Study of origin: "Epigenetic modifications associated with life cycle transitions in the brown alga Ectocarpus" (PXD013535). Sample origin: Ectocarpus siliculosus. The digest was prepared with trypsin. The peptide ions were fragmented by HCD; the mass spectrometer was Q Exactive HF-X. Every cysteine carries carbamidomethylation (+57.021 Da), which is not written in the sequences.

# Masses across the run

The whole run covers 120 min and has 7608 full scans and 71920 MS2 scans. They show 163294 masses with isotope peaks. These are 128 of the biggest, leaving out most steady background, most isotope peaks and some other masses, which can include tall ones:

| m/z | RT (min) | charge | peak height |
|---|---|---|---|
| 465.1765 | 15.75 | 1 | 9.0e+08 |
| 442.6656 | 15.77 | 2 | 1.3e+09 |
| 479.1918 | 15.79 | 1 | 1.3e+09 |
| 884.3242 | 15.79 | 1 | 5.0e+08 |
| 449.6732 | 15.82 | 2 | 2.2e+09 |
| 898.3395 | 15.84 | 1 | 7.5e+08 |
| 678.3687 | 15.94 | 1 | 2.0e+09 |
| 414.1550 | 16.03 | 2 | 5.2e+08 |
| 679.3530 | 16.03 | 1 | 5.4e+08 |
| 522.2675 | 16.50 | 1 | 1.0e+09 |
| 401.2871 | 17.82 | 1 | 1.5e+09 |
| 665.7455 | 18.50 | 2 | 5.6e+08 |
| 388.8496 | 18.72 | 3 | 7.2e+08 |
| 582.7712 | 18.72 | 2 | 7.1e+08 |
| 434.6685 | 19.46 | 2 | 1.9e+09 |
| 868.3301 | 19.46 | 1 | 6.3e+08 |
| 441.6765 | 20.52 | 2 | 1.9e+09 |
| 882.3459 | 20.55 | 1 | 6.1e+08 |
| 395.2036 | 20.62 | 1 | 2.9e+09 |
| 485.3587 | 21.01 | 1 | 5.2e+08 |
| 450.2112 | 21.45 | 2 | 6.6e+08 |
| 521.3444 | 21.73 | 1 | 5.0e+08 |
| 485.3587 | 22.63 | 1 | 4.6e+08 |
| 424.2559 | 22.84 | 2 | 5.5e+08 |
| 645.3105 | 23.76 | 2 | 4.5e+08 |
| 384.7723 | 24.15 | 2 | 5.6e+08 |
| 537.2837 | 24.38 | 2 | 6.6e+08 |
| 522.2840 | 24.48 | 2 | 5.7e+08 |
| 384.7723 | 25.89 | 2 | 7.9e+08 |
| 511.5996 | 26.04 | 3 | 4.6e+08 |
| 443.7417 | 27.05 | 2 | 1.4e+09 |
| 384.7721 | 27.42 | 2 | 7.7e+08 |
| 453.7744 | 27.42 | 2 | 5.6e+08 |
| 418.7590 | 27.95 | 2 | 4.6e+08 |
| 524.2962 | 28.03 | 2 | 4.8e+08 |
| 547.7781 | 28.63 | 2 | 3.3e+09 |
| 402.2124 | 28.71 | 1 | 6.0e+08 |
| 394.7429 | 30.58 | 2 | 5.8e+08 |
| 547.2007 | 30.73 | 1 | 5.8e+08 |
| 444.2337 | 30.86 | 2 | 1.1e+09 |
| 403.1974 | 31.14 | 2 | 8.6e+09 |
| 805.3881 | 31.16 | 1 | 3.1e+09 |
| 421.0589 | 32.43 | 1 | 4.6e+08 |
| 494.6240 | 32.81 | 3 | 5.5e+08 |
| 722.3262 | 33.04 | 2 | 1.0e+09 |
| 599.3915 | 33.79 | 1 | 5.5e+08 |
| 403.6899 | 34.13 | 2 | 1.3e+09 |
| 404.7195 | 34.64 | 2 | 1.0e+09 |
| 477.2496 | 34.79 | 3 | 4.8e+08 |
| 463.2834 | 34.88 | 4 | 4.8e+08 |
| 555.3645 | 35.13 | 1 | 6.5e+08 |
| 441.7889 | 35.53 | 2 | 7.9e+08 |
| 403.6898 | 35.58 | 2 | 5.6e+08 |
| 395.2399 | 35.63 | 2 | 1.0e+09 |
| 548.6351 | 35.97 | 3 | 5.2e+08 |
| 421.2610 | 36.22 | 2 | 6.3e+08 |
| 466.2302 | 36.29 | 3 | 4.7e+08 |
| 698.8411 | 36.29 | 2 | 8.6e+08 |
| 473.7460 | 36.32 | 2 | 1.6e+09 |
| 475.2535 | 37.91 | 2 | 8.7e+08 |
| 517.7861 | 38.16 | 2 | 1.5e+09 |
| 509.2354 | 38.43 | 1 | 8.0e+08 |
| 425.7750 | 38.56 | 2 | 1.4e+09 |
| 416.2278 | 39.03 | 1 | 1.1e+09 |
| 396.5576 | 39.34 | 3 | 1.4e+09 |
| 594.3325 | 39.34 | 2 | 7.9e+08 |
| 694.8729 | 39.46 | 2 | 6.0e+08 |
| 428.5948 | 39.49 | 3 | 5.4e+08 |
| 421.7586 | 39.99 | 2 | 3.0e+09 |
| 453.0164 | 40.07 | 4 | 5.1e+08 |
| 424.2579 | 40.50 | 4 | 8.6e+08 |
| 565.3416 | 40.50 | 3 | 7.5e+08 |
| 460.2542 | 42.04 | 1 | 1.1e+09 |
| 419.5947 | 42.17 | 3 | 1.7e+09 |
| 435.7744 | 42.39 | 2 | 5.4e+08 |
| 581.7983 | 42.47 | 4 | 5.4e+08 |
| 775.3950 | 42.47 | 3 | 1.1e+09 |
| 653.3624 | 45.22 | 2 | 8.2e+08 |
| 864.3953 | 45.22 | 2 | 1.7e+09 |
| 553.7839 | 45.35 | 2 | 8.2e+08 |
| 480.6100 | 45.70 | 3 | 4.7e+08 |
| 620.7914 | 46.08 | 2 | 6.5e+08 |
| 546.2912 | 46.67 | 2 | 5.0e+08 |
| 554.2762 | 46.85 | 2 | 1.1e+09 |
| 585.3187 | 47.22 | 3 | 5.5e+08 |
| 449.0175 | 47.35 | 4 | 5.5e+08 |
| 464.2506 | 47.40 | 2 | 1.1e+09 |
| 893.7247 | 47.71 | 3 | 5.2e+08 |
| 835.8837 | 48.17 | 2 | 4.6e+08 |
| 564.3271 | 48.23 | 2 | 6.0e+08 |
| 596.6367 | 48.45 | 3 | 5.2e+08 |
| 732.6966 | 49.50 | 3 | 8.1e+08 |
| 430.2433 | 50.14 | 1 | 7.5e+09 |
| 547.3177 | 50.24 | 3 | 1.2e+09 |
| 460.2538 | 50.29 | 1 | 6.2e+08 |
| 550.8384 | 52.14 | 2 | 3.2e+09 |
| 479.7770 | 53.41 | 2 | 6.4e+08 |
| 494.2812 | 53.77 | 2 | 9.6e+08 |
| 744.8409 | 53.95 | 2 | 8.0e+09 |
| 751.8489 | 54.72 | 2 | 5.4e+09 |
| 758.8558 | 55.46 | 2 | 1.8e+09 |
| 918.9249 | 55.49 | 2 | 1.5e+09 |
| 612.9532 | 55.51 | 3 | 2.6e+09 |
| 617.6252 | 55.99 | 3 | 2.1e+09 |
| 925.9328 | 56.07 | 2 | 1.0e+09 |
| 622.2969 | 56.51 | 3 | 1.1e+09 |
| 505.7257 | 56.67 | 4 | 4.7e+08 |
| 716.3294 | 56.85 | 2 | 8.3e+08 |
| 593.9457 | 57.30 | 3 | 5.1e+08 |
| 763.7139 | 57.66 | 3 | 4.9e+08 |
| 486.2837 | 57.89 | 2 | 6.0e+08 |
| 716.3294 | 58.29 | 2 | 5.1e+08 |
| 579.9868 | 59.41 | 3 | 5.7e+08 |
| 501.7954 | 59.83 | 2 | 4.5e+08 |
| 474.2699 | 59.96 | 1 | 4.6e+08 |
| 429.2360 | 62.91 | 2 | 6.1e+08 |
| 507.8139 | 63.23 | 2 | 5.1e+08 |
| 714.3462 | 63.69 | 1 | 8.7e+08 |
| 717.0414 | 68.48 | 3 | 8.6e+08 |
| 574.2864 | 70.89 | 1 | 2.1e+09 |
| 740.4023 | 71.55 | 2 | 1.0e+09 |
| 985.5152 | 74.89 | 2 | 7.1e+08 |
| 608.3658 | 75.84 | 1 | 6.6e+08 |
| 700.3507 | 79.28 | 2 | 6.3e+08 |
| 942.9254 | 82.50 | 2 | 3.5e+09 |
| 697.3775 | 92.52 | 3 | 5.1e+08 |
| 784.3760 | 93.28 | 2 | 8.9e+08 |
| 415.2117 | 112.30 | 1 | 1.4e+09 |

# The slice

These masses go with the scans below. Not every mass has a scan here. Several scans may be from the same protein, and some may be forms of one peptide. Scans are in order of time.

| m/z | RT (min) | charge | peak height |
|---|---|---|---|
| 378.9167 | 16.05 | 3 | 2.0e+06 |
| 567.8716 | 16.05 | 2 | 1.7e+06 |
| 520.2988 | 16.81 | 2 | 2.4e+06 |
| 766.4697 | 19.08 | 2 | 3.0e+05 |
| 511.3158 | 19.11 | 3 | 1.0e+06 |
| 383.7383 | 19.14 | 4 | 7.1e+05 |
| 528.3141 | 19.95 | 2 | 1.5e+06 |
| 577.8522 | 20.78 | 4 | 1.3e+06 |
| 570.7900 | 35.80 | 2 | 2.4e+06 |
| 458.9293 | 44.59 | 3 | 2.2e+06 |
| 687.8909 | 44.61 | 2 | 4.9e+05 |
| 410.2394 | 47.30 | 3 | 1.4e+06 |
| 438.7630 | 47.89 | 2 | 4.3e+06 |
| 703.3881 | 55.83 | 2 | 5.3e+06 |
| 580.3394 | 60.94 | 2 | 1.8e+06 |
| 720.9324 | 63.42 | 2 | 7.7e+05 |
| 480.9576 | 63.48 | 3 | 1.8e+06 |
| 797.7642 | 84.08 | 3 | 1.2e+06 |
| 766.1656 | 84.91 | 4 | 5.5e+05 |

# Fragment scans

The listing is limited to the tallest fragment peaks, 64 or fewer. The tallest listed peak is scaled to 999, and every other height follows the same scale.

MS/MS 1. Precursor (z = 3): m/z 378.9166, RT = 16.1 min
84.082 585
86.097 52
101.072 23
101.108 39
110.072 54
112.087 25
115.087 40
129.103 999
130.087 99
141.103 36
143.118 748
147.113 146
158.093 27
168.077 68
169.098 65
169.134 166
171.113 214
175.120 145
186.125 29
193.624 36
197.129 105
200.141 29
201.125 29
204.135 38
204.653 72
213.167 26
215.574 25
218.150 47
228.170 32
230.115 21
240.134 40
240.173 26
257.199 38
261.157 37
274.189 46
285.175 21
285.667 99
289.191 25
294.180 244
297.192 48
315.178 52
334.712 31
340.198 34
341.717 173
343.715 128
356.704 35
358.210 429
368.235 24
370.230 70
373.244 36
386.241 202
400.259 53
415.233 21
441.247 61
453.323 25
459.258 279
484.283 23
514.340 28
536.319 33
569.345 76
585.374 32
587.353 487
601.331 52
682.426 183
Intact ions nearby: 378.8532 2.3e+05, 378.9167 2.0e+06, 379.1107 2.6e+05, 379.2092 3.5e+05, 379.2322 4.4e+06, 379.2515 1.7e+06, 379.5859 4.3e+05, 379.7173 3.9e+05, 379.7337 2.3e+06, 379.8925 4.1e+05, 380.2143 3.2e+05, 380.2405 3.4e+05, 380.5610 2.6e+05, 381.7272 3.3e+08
Fragment assignments: 147.11 = y1 +K, 218.15 = y2 +A, 289.19 = y3 +A, 386.24 = y4 +P, 193.62 = y4++, 514.34 = y5 +K, 585.37 = y6 +A, 682.43 = y7 +P, 341.72 = y7++, 257.20 = b2 +KK, 129.10 = b2++, 453.32 = b4 +PV, 130.09 = y1-NH3, 200.14 = y2-H2O, 201.13 = y2-NH3, 240.17 = b2-NH3, 101.11 = a1, 373.24 = precursor-NH3+++, 240.13 = internal-PAA, 294.18 = internal-PVP, 297.19 = internal-PAK, 536.32 = internal-PAKPAA, 84.08 = Imm-K-NH3
Plausible peptides:
1. KKPVPAKPAAK (prob. 99%)
From: Uncharacterized protein (Esi_0231_0015, D7FSC2)

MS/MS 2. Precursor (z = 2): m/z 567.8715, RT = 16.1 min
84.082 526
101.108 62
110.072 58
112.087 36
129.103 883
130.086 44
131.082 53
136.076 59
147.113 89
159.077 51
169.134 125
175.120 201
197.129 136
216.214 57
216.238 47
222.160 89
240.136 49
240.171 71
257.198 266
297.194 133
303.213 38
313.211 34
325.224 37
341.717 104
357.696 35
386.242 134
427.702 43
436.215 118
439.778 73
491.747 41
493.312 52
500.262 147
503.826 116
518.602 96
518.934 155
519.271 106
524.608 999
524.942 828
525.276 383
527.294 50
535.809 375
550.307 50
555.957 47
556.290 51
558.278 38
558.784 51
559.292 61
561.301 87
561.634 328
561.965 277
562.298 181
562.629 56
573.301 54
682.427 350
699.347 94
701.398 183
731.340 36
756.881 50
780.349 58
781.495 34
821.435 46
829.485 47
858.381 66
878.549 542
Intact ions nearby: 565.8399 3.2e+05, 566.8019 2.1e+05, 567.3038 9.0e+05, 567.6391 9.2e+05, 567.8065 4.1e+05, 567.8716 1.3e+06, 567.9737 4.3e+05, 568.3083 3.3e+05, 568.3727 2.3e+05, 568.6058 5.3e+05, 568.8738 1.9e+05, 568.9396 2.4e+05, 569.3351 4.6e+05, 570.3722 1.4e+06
Same neutral mass as scan 1, in a different charge state and at about the same time. The peaks in common include scan 1's b2, y1, y4, y7 and y7++.
Fragment assignments: 147.11 = y1 +K, 386.24 = y4 +PAA, 682.43 = y7 +PAK, 341.72 = y7++, 781.50 = y8 +V, 878.55 = y9 +P, 439.78 = y9++, 503.83 = y10++ +K, 257.20 = b2 +KK, 129.10 = y1-H2O, 130.09 = y1-NH3, 240.17 = b2-NH3, 101.11 = a1, 84.08 = Imm-K-NH3
Plausible peptides:
1. KKPVPAKPAAK (prob. 99%)
From: Uncharacterized protein (Esi_0231_0015, D7FSC2)

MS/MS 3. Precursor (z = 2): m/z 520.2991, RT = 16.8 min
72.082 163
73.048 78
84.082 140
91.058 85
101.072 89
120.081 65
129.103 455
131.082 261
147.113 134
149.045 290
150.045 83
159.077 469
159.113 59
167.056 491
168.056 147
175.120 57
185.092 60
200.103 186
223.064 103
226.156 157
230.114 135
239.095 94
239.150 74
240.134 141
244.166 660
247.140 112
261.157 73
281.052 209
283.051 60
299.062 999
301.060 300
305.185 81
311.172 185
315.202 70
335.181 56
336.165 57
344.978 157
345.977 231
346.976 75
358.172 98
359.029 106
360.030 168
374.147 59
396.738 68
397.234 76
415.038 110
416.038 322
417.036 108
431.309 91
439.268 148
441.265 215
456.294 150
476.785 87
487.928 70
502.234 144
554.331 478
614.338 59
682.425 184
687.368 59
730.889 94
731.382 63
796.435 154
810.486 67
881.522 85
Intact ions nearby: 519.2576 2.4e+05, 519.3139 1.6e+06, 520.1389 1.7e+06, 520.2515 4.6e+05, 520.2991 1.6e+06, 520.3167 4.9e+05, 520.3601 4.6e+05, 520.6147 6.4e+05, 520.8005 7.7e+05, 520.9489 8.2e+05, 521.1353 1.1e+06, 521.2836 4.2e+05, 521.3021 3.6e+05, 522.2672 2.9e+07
Fragment assignments: 147.11 = y1 +K, 244.17 = y2 +P, 315.20 = y3 +A, 554.33 = y6 +PAA, 682.43 = y7 +K, 810.49 = y8 +Q, 881.52 = y9 +A, 441.27 = y9++, 476.79 = y10++ +A, 159.08 = b2 +SA, 230.11 = b3 +A, 358.17 = b4 +Q, 796.44 = b9, 129.10 = y1-H2O, 226.16 = y2-H2O, 397.23 = y8-NH3++, 131.08 = a2, 240.13 = internal-PAA, 311.17 = internal-PAAA, 84.08 = Imm-K-NH3, 101.07 = Imm-Q
Plausible peptides:
1. SAAQKPAAAPK (prob. 99%)
From: Uncharacterized protein (Esi_0231_0015, D7FSC2)

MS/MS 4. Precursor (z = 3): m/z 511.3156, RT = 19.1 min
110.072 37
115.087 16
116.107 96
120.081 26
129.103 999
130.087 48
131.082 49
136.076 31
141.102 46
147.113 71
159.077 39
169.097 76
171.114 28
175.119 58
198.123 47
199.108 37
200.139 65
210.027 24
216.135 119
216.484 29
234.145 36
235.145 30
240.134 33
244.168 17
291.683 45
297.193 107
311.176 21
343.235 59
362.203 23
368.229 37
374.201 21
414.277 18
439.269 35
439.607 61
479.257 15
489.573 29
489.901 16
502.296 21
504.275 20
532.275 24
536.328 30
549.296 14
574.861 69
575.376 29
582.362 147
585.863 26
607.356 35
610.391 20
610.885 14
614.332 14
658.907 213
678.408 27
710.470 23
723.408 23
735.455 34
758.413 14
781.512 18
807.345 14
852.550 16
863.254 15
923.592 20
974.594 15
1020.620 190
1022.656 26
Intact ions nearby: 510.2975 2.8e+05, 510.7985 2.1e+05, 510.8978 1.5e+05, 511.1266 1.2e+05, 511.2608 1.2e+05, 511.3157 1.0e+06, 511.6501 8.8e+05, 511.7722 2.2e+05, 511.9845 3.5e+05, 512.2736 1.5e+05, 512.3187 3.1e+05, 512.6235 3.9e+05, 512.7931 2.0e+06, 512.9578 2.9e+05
Fragment assignments: 147.11 = y1 +K, 343.24 = y3 +PV, 582.36 = y6 +PAA, 291.68 = y6++, 1020.62 = y11, 574.86 = y12++ +K, 658.91 = y14++ +PA, 439.61 = y14+++, 216.14 = b2 +SK, 129.10 = y1-H2O, 130.09 = y1-NH3, 502.30 = y11-NH3++, 198.12 = b2-H2O, 199.11 = b2-NH3, 240.13 = internal-PAA, 297.19 = internal-KPA, 368.23 = internal-AKPA, 439.27 = internal-PAAAK
Plausible peptides:
1. SKPAKPAAAKPAAPVK (prob. 99%)
From: Uncharacterized protein (Esi_0231_0015, D7FSC2)

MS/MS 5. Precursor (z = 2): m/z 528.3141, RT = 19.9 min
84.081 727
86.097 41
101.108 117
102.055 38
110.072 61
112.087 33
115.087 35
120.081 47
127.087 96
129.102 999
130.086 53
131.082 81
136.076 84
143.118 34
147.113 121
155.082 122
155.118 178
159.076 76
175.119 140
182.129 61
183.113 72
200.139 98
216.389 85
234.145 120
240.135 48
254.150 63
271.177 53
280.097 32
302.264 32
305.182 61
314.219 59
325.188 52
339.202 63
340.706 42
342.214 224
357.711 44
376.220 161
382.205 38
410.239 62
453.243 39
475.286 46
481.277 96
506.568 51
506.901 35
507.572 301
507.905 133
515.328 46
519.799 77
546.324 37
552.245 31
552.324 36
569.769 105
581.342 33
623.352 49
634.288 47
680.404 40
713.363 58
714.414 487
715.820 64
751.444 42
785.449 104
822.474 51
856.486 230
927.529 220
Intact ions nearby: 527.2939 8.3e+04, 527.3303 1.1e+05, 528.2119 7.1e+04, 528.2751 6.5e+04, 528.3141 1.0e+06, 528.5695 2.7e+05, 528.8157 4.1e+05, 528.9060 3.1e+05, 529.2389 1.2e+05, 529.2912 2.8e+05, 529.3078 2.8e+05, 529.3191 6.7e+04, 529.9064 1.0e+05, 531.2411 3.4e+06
Fragment assignments: 147.11 = y1 +K, 234.15 = y2 +S, 305.18 = y3 +A, 376.22 = y4 +A, 475.29 = y5 +V, 546.32 = y6 +A, 714.41 = y8 +PA, 357.71 = y8++, 785.45 = y9 +A, 856.49 = y10 +A, 927.53 = y11 +A, 200.14 = b2 +KA, 271.18 = b3 +A, 342.21 = b4 +A, 581.34 = b7 +PAA, 680.40 = b8 +V, 340.71 = b8++, 751.44 = b9 +A, 822.47 = b10 +A, 129.10 = y1-H2O, 130.09 = y1-NH3, 182.13 = b2-H2O, 183.11 = b2-NH3, 254.15 = b3-NH3, 325.19 = b4-NH3, 101.11 = a1, 314.22 = a4, 519.80 = precursor-NH3++, 240.14 = internal-AAP, 339.20 = internal-PAAV, 410.24 = internal-PAAVA, 481.28 = internal-PAAVAA, 84.08 = Imm-K-NH3
Plausible peptides:
1. KAAAPAAVAASK (prob. 99%)
From: Uncharacterized protein (Esi_0231_0015, D7FSC2)

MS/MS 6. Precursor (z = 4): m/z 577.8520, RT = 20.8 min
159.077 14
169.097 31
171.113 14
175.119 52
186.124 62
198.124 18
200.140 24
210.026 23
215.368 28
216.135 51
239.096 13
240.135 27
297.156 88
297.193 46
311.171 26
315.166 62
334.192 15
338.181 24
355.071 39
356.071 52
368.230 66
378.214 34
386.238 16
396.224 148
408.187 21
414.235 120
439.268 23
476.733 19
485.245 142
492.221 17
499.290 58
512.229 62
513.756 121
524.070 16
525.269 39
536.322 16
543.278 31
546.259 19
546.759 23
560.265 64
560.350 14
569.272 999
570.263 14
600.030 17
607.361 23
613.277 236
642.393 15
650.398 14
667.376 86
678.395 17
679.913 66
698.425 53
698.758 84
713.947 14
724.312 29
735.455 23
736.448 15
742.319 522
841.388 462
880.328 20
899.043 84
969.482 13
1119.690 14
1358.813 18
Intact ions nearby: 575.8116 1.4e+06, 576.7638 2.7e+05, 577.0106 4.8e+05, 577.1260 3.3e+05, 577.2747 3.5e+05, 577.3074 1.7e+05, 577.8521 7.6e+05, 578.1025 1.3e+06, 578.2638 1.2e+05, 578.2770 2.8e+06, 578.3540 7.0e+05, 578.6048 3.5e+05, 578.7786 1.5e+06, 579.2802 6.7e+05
Relative to scan 4, the neutral mass is about 776.45 Da heavier. Recurring here: scan 4's b2. Shifted by that mass, divided by the ion's charge: that scan's y3 to 1119.69 (y11 here), y6 to 1358.81 (y14 here), y6++ to 679.91 (y14++ here), y14+++ to 698.43 (y22+++ here).
Fragment assignments: 499.29 = y5, 667.38 = y7 +PA, 334.19 = y7++, 1119.69 = y11, 560.35 = y11++, 1358.81 = y14 +PAA, 679.91 = y14++, 899.04 = y19++, 642.39 = y20+++ +K, 698.43 = y22+++ +PA, 524.07 = y22++++, 216.14 = b2 +SK, 735.46 = y15-NH3++, 198.12 = b2-H2O, 698.76 = y22+++ M+1
Plausible peptides:
1. SKPAKPAAAKPAAPVKKPAPPASK (prob. 90%)
From: Uncharacterized protein (Esi_0231_0015, D7FSC2)

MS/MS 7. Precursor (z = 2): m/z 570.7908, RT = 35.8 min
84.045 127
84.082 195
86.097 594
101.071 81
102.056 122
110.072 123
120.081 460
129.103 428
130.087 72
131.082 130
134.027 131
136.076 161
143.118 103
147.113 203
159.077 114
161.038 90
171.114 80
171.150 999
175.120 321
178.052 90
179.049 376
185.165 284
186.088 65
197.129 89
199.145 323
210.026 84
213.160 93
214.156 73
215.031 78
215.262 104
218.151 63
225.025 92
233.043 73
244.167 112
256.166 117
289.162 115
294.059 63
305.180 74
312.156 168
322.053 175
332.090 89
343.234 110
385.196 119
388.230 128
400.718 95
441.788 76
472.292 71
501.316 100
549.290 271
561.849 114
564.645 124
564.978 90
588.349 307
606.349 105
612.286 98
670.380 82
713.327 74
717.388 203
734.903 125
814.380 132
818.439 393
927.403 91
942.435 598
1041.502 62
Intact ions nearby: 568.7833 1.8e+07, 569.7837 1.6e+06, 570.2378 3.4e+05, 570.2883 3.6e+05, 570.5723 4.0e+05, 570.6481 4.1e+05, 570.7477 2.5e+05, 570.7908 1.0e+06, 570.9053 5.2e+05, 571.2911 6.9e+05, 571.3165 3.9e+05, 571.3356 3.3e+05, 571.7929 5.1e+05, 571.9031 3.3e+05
Fragment assignments: 147.11 = y1 +K, 305.18 = y3 +GT, 612.29 = y5 +CF, 713.33 = y6 +T, 814.38 = y7 +T, 942.44 = y9 +GA, 1041.50 = y10 +V, 199.15 = b2 +VV, 256.17 = b3 +G, 129.10 = y1-H2O, 130.09 = y1-NH3, 171.15 = a2, 84.08 = Imm-K-NH3, 120.08 = Imm-F
Plausible peptides:
1. VVGATTCFGTK (prob. 99%)
From: Uncharacterized protein (Esi_0231_0015, D7FSC2)

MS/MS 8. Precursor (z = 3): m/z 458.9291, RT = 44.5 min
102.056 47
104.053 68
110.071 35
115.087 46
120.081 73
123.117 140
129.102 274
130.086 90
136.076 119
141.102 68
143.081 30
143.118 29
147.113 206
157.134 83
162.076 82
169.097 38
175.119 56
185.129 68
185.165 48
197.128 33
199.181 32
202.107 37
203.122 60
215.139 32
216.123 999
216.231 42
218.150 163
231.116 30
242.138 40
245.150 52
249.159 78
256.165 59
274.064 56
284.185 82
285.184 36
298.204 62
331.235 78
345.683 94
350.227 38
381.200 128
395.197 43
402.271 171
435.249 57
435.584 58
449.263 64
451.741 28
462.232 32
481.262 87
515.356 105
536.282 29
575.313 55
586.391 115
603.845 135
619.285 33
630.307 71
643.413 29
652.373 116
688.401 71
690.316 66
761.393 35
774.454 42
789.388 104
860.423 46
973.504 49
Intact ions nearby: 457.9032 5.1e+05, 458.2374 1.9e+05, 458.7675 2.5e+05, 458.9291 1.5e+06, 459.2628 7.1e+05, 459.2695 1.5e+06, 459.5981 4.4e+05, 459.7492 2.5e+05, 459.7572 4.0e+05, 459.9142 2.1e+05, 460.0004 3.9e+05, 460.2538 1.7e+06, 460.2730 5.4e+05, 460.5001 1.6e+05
Fragment assignments: 147.11 = y1 +K, 218.15 = y2 +A, 331.24 = y3 +L, 402.27 = y4 +A, 515.36 = y5 +I, 586.39 = y6 +A, 603.85 = y11++, 652.37 = y12++ +P, 435.25 = y12+++, 169.10 = b2 +AP, 690.32 = b6, 789.39 = b7 +V, 395.20 = b7++, 860.42 = b8 +A, 973.50 = b9 +I, 129.10 = y1-H2O, 130.09 = y1-NH3, 285.18 = y6-NH3++, 141.10 = a2, 761.39 = a7, 256.17 = internal-AIA, 619.29 = internal-PYRDS, 136.08 = Imm-Y, 435.58 = y12+++ M+1
Plausible peptides:
1. APYRDSVAIALAK (prob. 99%)
From: Uncharacterized protein (Esi_0231_0015, D7FSC2)

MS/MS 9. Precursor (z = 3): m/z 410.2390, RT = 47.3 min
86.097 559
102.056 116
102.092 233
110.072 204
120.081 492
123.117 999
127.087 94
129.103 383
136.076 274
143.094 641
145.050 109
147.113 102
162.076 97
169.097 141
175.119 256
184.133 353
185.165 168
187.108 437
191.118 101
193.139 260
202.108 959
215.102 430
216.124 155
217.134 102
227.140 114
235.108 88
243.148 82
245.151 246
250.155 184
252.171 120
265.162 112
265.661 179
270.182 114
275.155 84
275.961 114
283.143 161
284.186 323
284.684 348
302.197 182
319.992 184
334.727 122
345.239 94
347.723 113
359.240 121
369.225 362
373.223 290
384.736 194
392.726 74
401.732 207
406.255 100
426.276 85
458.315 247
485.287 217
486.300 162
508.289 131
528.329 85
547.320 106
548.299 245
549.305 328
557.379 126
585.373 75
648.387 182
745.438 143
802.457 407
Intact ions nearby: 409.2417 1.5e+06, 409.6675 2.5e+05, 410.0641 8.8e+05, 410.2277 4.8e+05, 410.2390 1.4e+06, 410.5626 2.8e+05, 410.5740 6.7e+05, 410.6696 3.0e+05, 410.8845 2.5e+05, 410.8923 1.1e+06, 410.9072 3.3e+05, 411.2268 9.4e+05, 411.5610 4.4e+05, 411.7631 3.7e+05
Fragment assignments: 147.11 = y1 +K, 648.39 = y5, 745.44 = y6 +P, 373.22 = y6++, 802.46 = y7 +G, 401.73 = y7++, 215.10 = b2 +VD, 129.10 = y1-H2O, 227.14 = y2-NH3, 265.66 = y4-NH3++, 392.73 = y7-H2O++, 187.11 = a2, 270.18 = internal-VLG, 86.10 = Imm-L/I, 120.08 = Imm-F
Plausible peptides:
1. VDVLGPTFRPK (prob. 98%)
From: Uncharacterized protein (Esi_0231_0015, D7FSC2)

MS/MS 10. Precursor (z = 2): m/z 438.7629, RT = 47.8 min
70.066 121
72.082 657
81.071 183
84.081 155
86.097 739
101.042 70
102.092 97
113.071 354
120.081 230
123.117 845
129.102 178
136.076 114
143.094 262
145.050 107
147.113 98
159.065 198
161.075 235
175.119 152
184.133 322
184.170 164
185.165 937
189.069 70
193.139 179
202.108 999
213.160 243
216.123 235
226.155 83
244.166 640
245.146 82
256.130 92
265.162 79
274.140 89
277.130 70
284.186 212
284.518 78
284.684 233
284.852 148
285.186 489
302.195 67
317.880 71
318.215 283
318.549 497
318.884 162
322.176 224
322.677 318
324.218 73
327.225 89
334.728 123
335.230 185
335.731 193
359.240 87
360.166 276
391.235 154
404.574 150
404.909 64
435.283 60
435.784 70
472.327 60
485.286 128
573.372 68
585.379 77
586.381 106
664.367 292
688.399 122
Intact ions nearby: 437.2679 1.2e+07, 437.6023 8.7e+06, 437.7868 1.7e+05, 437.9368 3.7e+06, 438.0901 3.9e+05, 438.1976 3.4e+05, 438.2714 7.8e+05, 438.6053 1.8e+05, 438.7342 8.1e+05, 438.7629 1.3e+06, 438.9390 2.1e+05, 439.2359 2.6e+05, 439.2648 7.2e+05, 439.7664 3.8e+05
Fragment assignments: 147.11 = y1 +K, 244.17 = y2 +P, 391.24 = y3 +F, 664.37 = y6 +SSV, 213.16 = b2 +VL, 129.10 = y1-H2O, 226.16 = y2-H2O, 185.17 = a2, 256.13 = internal-SSV-H2O, 274.14 = internal-SSV, 70.07 = Imm-P, 72.08 = Imm-V, 84.08 = Imm-K-NH3, 86.10 = Imm-L/I, 120.08 = Imm-F
Plausible peptides:
1. VLSSVFPK (prob. 99%)
From: Uncharacterized protein (Esi_0231_0015, D7FSC2)

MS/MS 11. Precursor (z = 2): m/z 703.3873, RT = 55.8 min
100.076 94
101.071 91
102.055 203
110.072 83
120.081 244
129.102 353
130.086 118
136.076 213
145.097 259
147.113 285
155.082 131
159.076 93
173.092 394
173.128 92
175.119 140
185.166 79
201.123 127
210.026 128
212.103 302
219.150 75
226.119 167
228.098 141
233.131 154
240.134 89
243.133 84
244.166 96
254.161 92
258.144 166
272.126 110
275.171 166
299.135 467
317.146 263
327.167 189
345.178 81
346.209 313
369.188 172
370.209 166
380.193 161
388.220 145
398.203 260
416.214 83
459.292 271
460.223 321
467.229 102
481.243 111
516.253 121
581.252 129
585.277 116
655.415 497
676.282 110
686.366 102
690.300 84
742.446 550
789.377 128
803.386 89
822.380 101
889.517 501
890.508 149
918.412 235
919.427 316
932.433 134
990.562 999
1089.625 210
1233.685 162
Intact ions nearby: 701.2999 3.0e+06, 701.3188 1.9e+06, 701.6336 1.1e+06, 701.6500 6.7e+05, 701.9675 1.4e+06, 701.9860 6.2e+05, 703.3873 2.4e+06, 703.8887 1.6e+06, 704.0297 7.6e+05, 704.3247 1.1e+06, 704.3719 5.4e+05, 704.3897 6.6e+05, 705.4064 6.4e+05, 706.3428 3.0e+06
Fragment assignments: 147.11 = y1 +K, 275.17 = y2 +Q, 346.21 = y3 +A, 459.29 = y4 +L, 655.42 = y6 +PV, 742.45 = y7 +S, 889.52 = y8 +F, 990.56 = y9 +T, 1089.63 = y10 +V, 1233.69 = y12 +GS, 173.09 = b2 +AT, 317.15 = b4 +GS, 416.21 = b5 +V, 129.10 = y1-H2O, 130.09 = y1-NH3, 258.14 = y2-NH3, 155.08 = b2-H2O, 212.10 = b3-H2O, 299.14 = b4-H2O, 398.20 = b5-H2O, 145.10 = a2, 388.22 = a5, 159.08 = internal-TG, 173.13 = internal-VT-CO, 201.12 = internal-VT, 345.18 = internal-TGSV, 101.07 = Imm-Q, 120.08 = Imm-F
Plausible peptides:
1. ATGSVTFSPVLAQK (prob. 99%)
From: Uncharacterized protein (Esi_0231_0015, D7FSC2)

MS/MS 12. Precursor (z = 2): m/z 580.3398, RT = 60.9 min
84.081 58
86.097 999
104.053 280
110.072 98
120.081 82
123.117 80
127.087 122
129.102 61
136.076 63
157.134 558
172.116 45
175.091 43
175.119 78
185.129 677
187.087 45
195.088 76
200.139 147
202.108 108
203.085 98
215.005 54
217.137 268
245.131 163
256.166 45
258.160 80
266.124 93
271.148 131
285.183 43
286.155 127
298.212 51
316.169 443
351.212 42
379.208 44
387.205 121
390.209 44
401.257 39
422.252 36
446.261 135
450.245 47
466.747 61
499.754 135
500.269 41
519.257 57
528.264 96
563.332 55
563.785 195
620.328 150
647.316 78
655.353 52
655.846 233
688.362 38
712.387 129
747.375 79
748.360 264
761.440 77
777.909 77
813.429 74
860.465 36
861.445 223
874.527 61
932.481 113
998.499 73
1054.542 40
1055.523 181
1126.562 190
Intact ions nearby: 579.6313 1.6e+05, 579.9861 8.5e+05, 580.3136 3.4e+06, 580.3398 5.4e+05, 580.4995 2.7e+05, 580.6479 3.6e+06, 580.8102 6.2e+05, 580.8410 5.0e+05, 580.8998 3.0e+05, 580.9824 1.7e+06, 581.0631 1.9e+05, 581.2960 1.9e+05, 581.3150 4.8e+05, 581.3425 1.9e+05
Fragment assignments: 446.26 = y4, 761.44 = y7 +TTI, 874.53 = y8 +I, 286.16 = b2 +VW, 129.10 = y1-H2O, 258.16 = a2, 84.08 = Imm-K-NH3, 86.10 = Imm-L/I
Plausible peptides:
1. VWITTIPTTK (prob. 90%)
From: Uncharacterized protein (Esi_0231_0015, D7FSC2)
Likely interfering peptide: IAMLAIAGHLTQQNTR, charge 3, m/z 579.99; its peaks: 175.12 = y1, 185.13 = b2, 316.17 = b3, 390.21 = y3, 747.38 = y6, 1054.54 = y9

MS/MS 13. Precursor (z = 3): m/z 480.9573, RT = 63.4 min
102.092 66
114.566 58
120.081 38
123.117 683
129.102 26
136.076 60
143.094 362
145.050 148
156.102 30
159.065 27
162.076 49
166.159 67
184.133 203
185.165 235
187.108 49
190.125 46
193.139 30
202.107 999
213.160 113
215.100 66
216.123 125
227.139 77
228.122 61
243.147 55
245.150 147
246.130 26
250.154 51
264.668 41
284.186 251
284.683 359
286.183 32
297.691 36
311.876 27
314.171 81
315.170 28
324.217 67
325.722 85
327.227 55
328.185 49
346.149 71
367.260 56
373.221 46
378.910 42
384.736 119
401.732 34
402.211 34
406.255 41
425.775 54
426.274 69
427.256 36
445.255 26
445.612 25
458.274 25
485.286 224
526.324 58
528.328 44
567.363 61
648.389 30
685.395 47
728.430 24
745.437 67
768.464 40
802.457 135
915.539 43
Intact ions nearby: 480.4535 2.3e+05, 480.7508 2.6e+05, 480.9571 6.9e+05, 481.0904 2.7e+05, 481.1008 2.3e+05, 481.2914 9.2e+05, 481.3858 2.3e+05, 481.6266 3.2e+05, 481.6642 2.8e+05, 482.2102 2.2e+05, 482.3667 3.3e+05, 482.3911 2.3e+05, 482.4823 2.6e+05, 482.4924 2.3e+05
Against scan 9, the neutral mass is about 212.15 Da heavier. The peaks in common include that scan's y5, y6, y6++, y7 and y7++. Moved by the same mass: scan 9's b2 to 427.26 (b4 here).
Fragment assignments: 648.39 = y5, 745.44 = y6 +P, 373.22 = y6++, 802.46 = y7 +G, 401.73 = y7++, 915.54 = y8 +L, 458.27 = y8++, 213.16 = b2 +VL, 427.26 = b4 +VD, 526.32 = b5 +V, 129.10 = y1-H2O, 227.14 = y2-NH3, 185.17 = a2, 120.08 = Imm-F
Plausible peptides:
1. VLVDVLGPTFRPK (prob. 90%)
From: Uncharacterized protein (Esi_0231_0015, D7FSC2)

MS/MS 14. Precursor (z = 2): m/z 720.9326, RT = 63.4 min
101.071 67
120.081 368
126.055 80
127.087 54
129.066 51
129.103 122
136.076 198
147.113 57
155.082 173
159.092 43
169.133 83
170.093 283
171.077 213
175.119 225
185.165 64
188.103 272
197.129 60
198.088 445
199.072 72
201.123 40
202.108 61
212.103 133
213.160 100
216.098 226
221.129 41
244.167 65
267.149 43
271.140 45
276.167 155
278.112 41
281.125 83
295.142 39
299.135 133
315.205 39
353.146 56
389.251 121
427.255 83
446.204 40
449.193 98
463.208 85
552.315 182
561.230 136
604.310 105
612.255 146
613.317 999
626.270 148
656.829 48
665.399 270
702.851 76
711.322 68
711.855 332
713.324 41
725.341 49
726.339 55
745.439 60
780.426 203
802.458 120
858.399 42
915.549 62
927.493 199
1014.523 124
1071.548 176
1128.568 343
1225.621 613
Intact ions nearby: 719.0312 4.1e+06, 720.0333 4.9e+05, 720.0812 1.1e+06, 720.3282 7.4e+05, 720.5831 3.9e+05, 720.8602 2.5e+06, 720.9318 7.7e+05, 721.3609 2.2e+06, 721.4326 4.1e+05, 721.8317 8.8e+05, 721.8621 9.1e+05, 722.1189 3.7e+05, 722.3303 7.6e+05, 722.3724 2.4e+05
Same neutral mass as scan 13, in a different charge state and at about the same time. Recurring here: that scan's b2, b4, y6, y7 and y8.
Fragment assignments: 147.11 = y1 +K, 244.17 = y2 +P, 745.44 = y6, 802.46 = y7 +G, 915.55 = y8 +L, 213.16 = b2 +VL, 427.26 = b4 +VD, 129.10 = y1-H2O, 185.17 = a2, 120.08 = Imm-F
Plausible peptides:
1. VLVDVLGPTFRPK (prob. 90%)
From: Uncharacterized protein (Esi_0231_0015, D7FSC2)
Likely interfering peptide: QSPGGSFDLYITR, charge 2, m/z 720.86; its peaks: 175.12 = y1, 216.10 = b2, 276.17 = y2, 389.25 = y3, 552.32 = y4, 665.40 = y5, 780.43 = y6, 927.49 = y7, 1014.52 = y8, 1071.55 = y9, 1128.57 = y10, 1225.62 = y11

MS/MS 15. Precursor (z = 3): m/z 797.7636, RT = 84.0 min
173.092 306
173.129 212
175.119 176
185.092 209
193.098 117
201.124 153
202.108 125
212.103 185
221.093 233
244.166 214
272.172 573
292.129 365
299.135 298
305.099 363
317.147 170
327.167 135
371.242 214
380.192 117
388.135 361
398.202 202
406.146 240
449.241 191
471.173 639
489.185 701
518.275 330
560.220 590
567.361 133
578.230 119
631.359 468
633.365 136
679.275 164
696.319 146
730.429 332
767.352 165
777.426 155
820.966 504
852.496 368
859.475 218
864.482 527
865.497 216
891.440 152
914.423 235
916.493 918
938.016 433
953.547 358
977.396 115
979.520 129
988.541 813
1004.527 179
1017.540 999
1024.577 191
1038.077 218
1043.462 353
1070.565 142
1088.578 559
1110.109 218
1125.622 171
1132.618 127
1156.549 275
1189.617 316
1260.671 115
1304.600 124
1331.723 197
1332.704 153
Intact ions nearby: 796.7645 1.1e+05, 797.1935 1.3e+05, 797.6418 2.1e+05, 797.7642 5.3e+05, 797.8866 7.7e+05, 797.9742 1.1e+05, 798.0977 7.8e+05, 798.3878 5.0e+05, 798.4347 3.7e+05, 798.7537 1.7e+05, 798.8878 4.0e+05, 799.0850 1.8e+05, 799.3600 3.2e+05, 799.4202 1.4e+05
Compared with scan 11, the neutral mass is about 985.51 Da heavier. Shared peaks include that scan's b2 and b4. Shifted by that mass: scan 11's y1 to 1132.62 (y11 here), y2 to 1260.67 (y12 here), y3 to 1331.72 (y13 here).
Fragment assignments: 449.24 = y5, 633.37 = y7 +AL, 891.44 = y9 +EE, 1004.53 = y10 +L, 1132.62 = y11 +K, 1260.67 = y12 +Q, 1331.72 = y13 +A, 820.97 = y16++ +PVL, 864.48 = y17++ +S, 938.02 = y18++ +F, 988.54 = y19++ +T, 1038.08 = y20++ +V, 1110.11 = y22++ +GS, 173.09 = b2 +AT, 317.15 = b4 +GS, 979.52 = y19-H2O++, 212.10 = b3-H2O, 299.14 = b4-H2O, 398.20 = b5-H2O, 1070.57 = b22-H2O++
Plausible peptides:
1. ATGSVTFSPVLAQKLEEALGSASK (prob. 99%)
From: Uncharacterized protein (Esi_0231_0015, D7FSC2)

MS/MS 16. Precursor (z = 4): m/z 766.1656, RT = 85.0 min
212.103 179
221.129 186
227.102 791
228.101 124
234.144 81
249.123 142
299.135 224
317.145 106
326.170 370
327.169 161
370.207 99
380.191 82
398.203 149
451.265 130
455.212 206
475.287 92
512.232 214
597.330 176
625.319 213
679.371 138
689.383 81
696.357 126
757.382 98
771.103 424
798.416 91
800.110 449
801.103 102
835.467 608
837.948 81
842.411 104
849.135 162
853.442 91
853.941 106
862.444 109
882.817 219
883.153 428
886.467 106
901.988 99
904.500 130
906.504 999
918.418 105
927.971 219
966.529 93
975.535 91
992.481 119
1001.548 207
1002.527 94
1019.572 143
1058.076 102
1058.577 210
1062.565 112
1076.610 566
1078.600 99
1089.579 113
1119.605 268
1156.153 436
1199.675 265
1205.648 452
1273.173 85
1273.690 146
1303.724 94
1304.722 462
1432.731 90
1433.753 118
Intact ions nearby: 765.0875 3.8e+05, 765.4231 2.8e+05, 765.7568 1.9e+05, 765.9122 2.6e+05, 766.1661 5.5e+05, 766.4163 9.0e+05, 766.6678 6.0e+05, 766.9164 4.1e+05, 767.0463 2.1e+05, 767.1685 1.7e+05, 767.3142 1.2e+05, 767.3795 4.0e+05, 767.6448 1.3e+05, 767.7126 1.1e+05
Against scan 15, this peptide measures about 670.36 Da heavier. The peaks in common include scan 15's b4. Moved by the same mass, divided by the ion's charge: that scan's y5 to 1119.61 (y11 here), y7 to 1303.72 (y13 here), y16++ to 1156.15 (y22++ here), y17++ to 1199.68 (y23++ here), y18++ to 1273.17 (y24++ here).
Fragment assignments: 234.14 = y2 +SK, 475.29 = y4 +QL, 689.38 = y6 +VD, 904.50 = y8 +SK, 975.54 = y9 +A, 1062.57 = y10 +S, 1119.61 = y11 +G, 1303.72 = y13 +AL, 837.95 = y16++ +LEE, 901.99 = y17++ +K, 1001.55 = y19++ +AQ, 1058.08 = y20++ +L, 1156.15 = y22++ +PV, 771.10 = y22+++, 1199.68 = y23++ +S, 800.11 = y23+++, 1273.17 = y24++ +F, 849.14 = y24+++, 882.82 = y25+++ +T, 317.15 = b4, 212.10 = b3-H2O, 299.14 = b4-H2O, 398.20 = b5-H2O, 883.15 = y25+++ M+1, 1058.58 = y20++ M+1
Plausible peptides:
1. ATGSVTFSPVLAQKLEEALGSASKVDQLSK (prob. 99%)
From: Uncharacterized protein (Esi_0231_0015, D7FSC2)

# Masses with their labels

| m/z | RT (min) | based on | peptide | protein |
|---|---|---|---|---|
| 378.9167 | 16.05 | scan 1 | KKPVPAKPAAK | Uncharacterized protein (D7FSC2) |
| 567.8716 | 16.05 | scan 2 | KKPVPAKPAAK | Uncharacterized protein (D7FSC2) |
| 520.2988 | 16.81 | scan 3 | SAAQKPAAAPK | Uncharacterized protein (D7FSC2) |
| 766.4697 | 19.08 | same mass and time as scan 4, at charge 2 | SKPAKPAAAKPAAPVK | Uncharacterized protein (D7FSC2) |
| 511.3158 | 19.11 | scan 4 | SKPAKPAAAKPAAPVK | Uncharacterized protein (D7FSC2) |
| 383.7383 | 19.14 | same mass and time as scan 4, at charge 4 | SKPAKPAAAKPAAPVK | Uncharacterized protein (D7FSC2) |
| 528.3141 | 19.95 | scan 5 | KAAAPAAVAASK | Uncharacterized protein (D7FSC2) |
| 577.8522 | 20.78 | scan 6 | SKPAKPAAAKPAAPVKKPAPPASK | Uncharacterized protein (D7FSC2) |
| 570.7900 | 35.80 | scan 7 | VVGATTCFGTK | Uncharacterized protein (D7FSC2) |
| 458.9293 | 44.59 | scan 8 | APYRDSVAIALAK | Uncharacterized protein (D7FSC2) |
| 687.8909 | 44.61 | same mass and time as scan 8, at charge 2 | APYRDSVAIALAK | Uncharacterized protein (D7FSC2) |
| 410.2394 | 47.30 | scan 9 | VDVLGPTFRPK | Uncharacterized protein (D7FSC2) |
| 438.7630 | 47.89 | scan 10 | VLSSVFPK | Uncharacterized protein (D7FSC2) |
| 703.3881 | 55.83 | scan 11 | ATGSVTFSPVLAQK | Uncharacterized protein (D7FSC2) |
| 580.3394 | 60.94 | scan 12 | VWITTIPTTK | Uncharacterized protein (D7FSC2) |
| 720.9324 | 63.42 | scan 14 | VLVDVLGPTFRPK | Uncharacterized protein (D7FSC2) |
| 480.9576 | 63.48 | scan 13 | VLVDVLGPTFRPK | Uncharacterized protein (D7FSC2) |
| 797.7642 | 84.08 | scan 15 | ATGSVTFSPVLAQKLEEALGSASK | Uncharacterized protein (D7FSC2) |
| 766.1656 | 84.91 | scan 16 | ATGSVTFSPVLAQKLEEALGSASKVDQLSK | Uncharacterized protein (D7FSC2) |

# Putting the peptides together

- Scans 1, 2, 3, 4, 5, 6, 7, 8, 9, 10, 11, 12, 13, 14, 15 and 16: 14 peptides of Uncharacterized protein (Esi_0231_0015, D7FSC2). These scans cover residues 186-198, 206-218, 288-308, 381-388, 399-422, 457-467, 490-500, 509-520 and 609-638 of its 693 residues.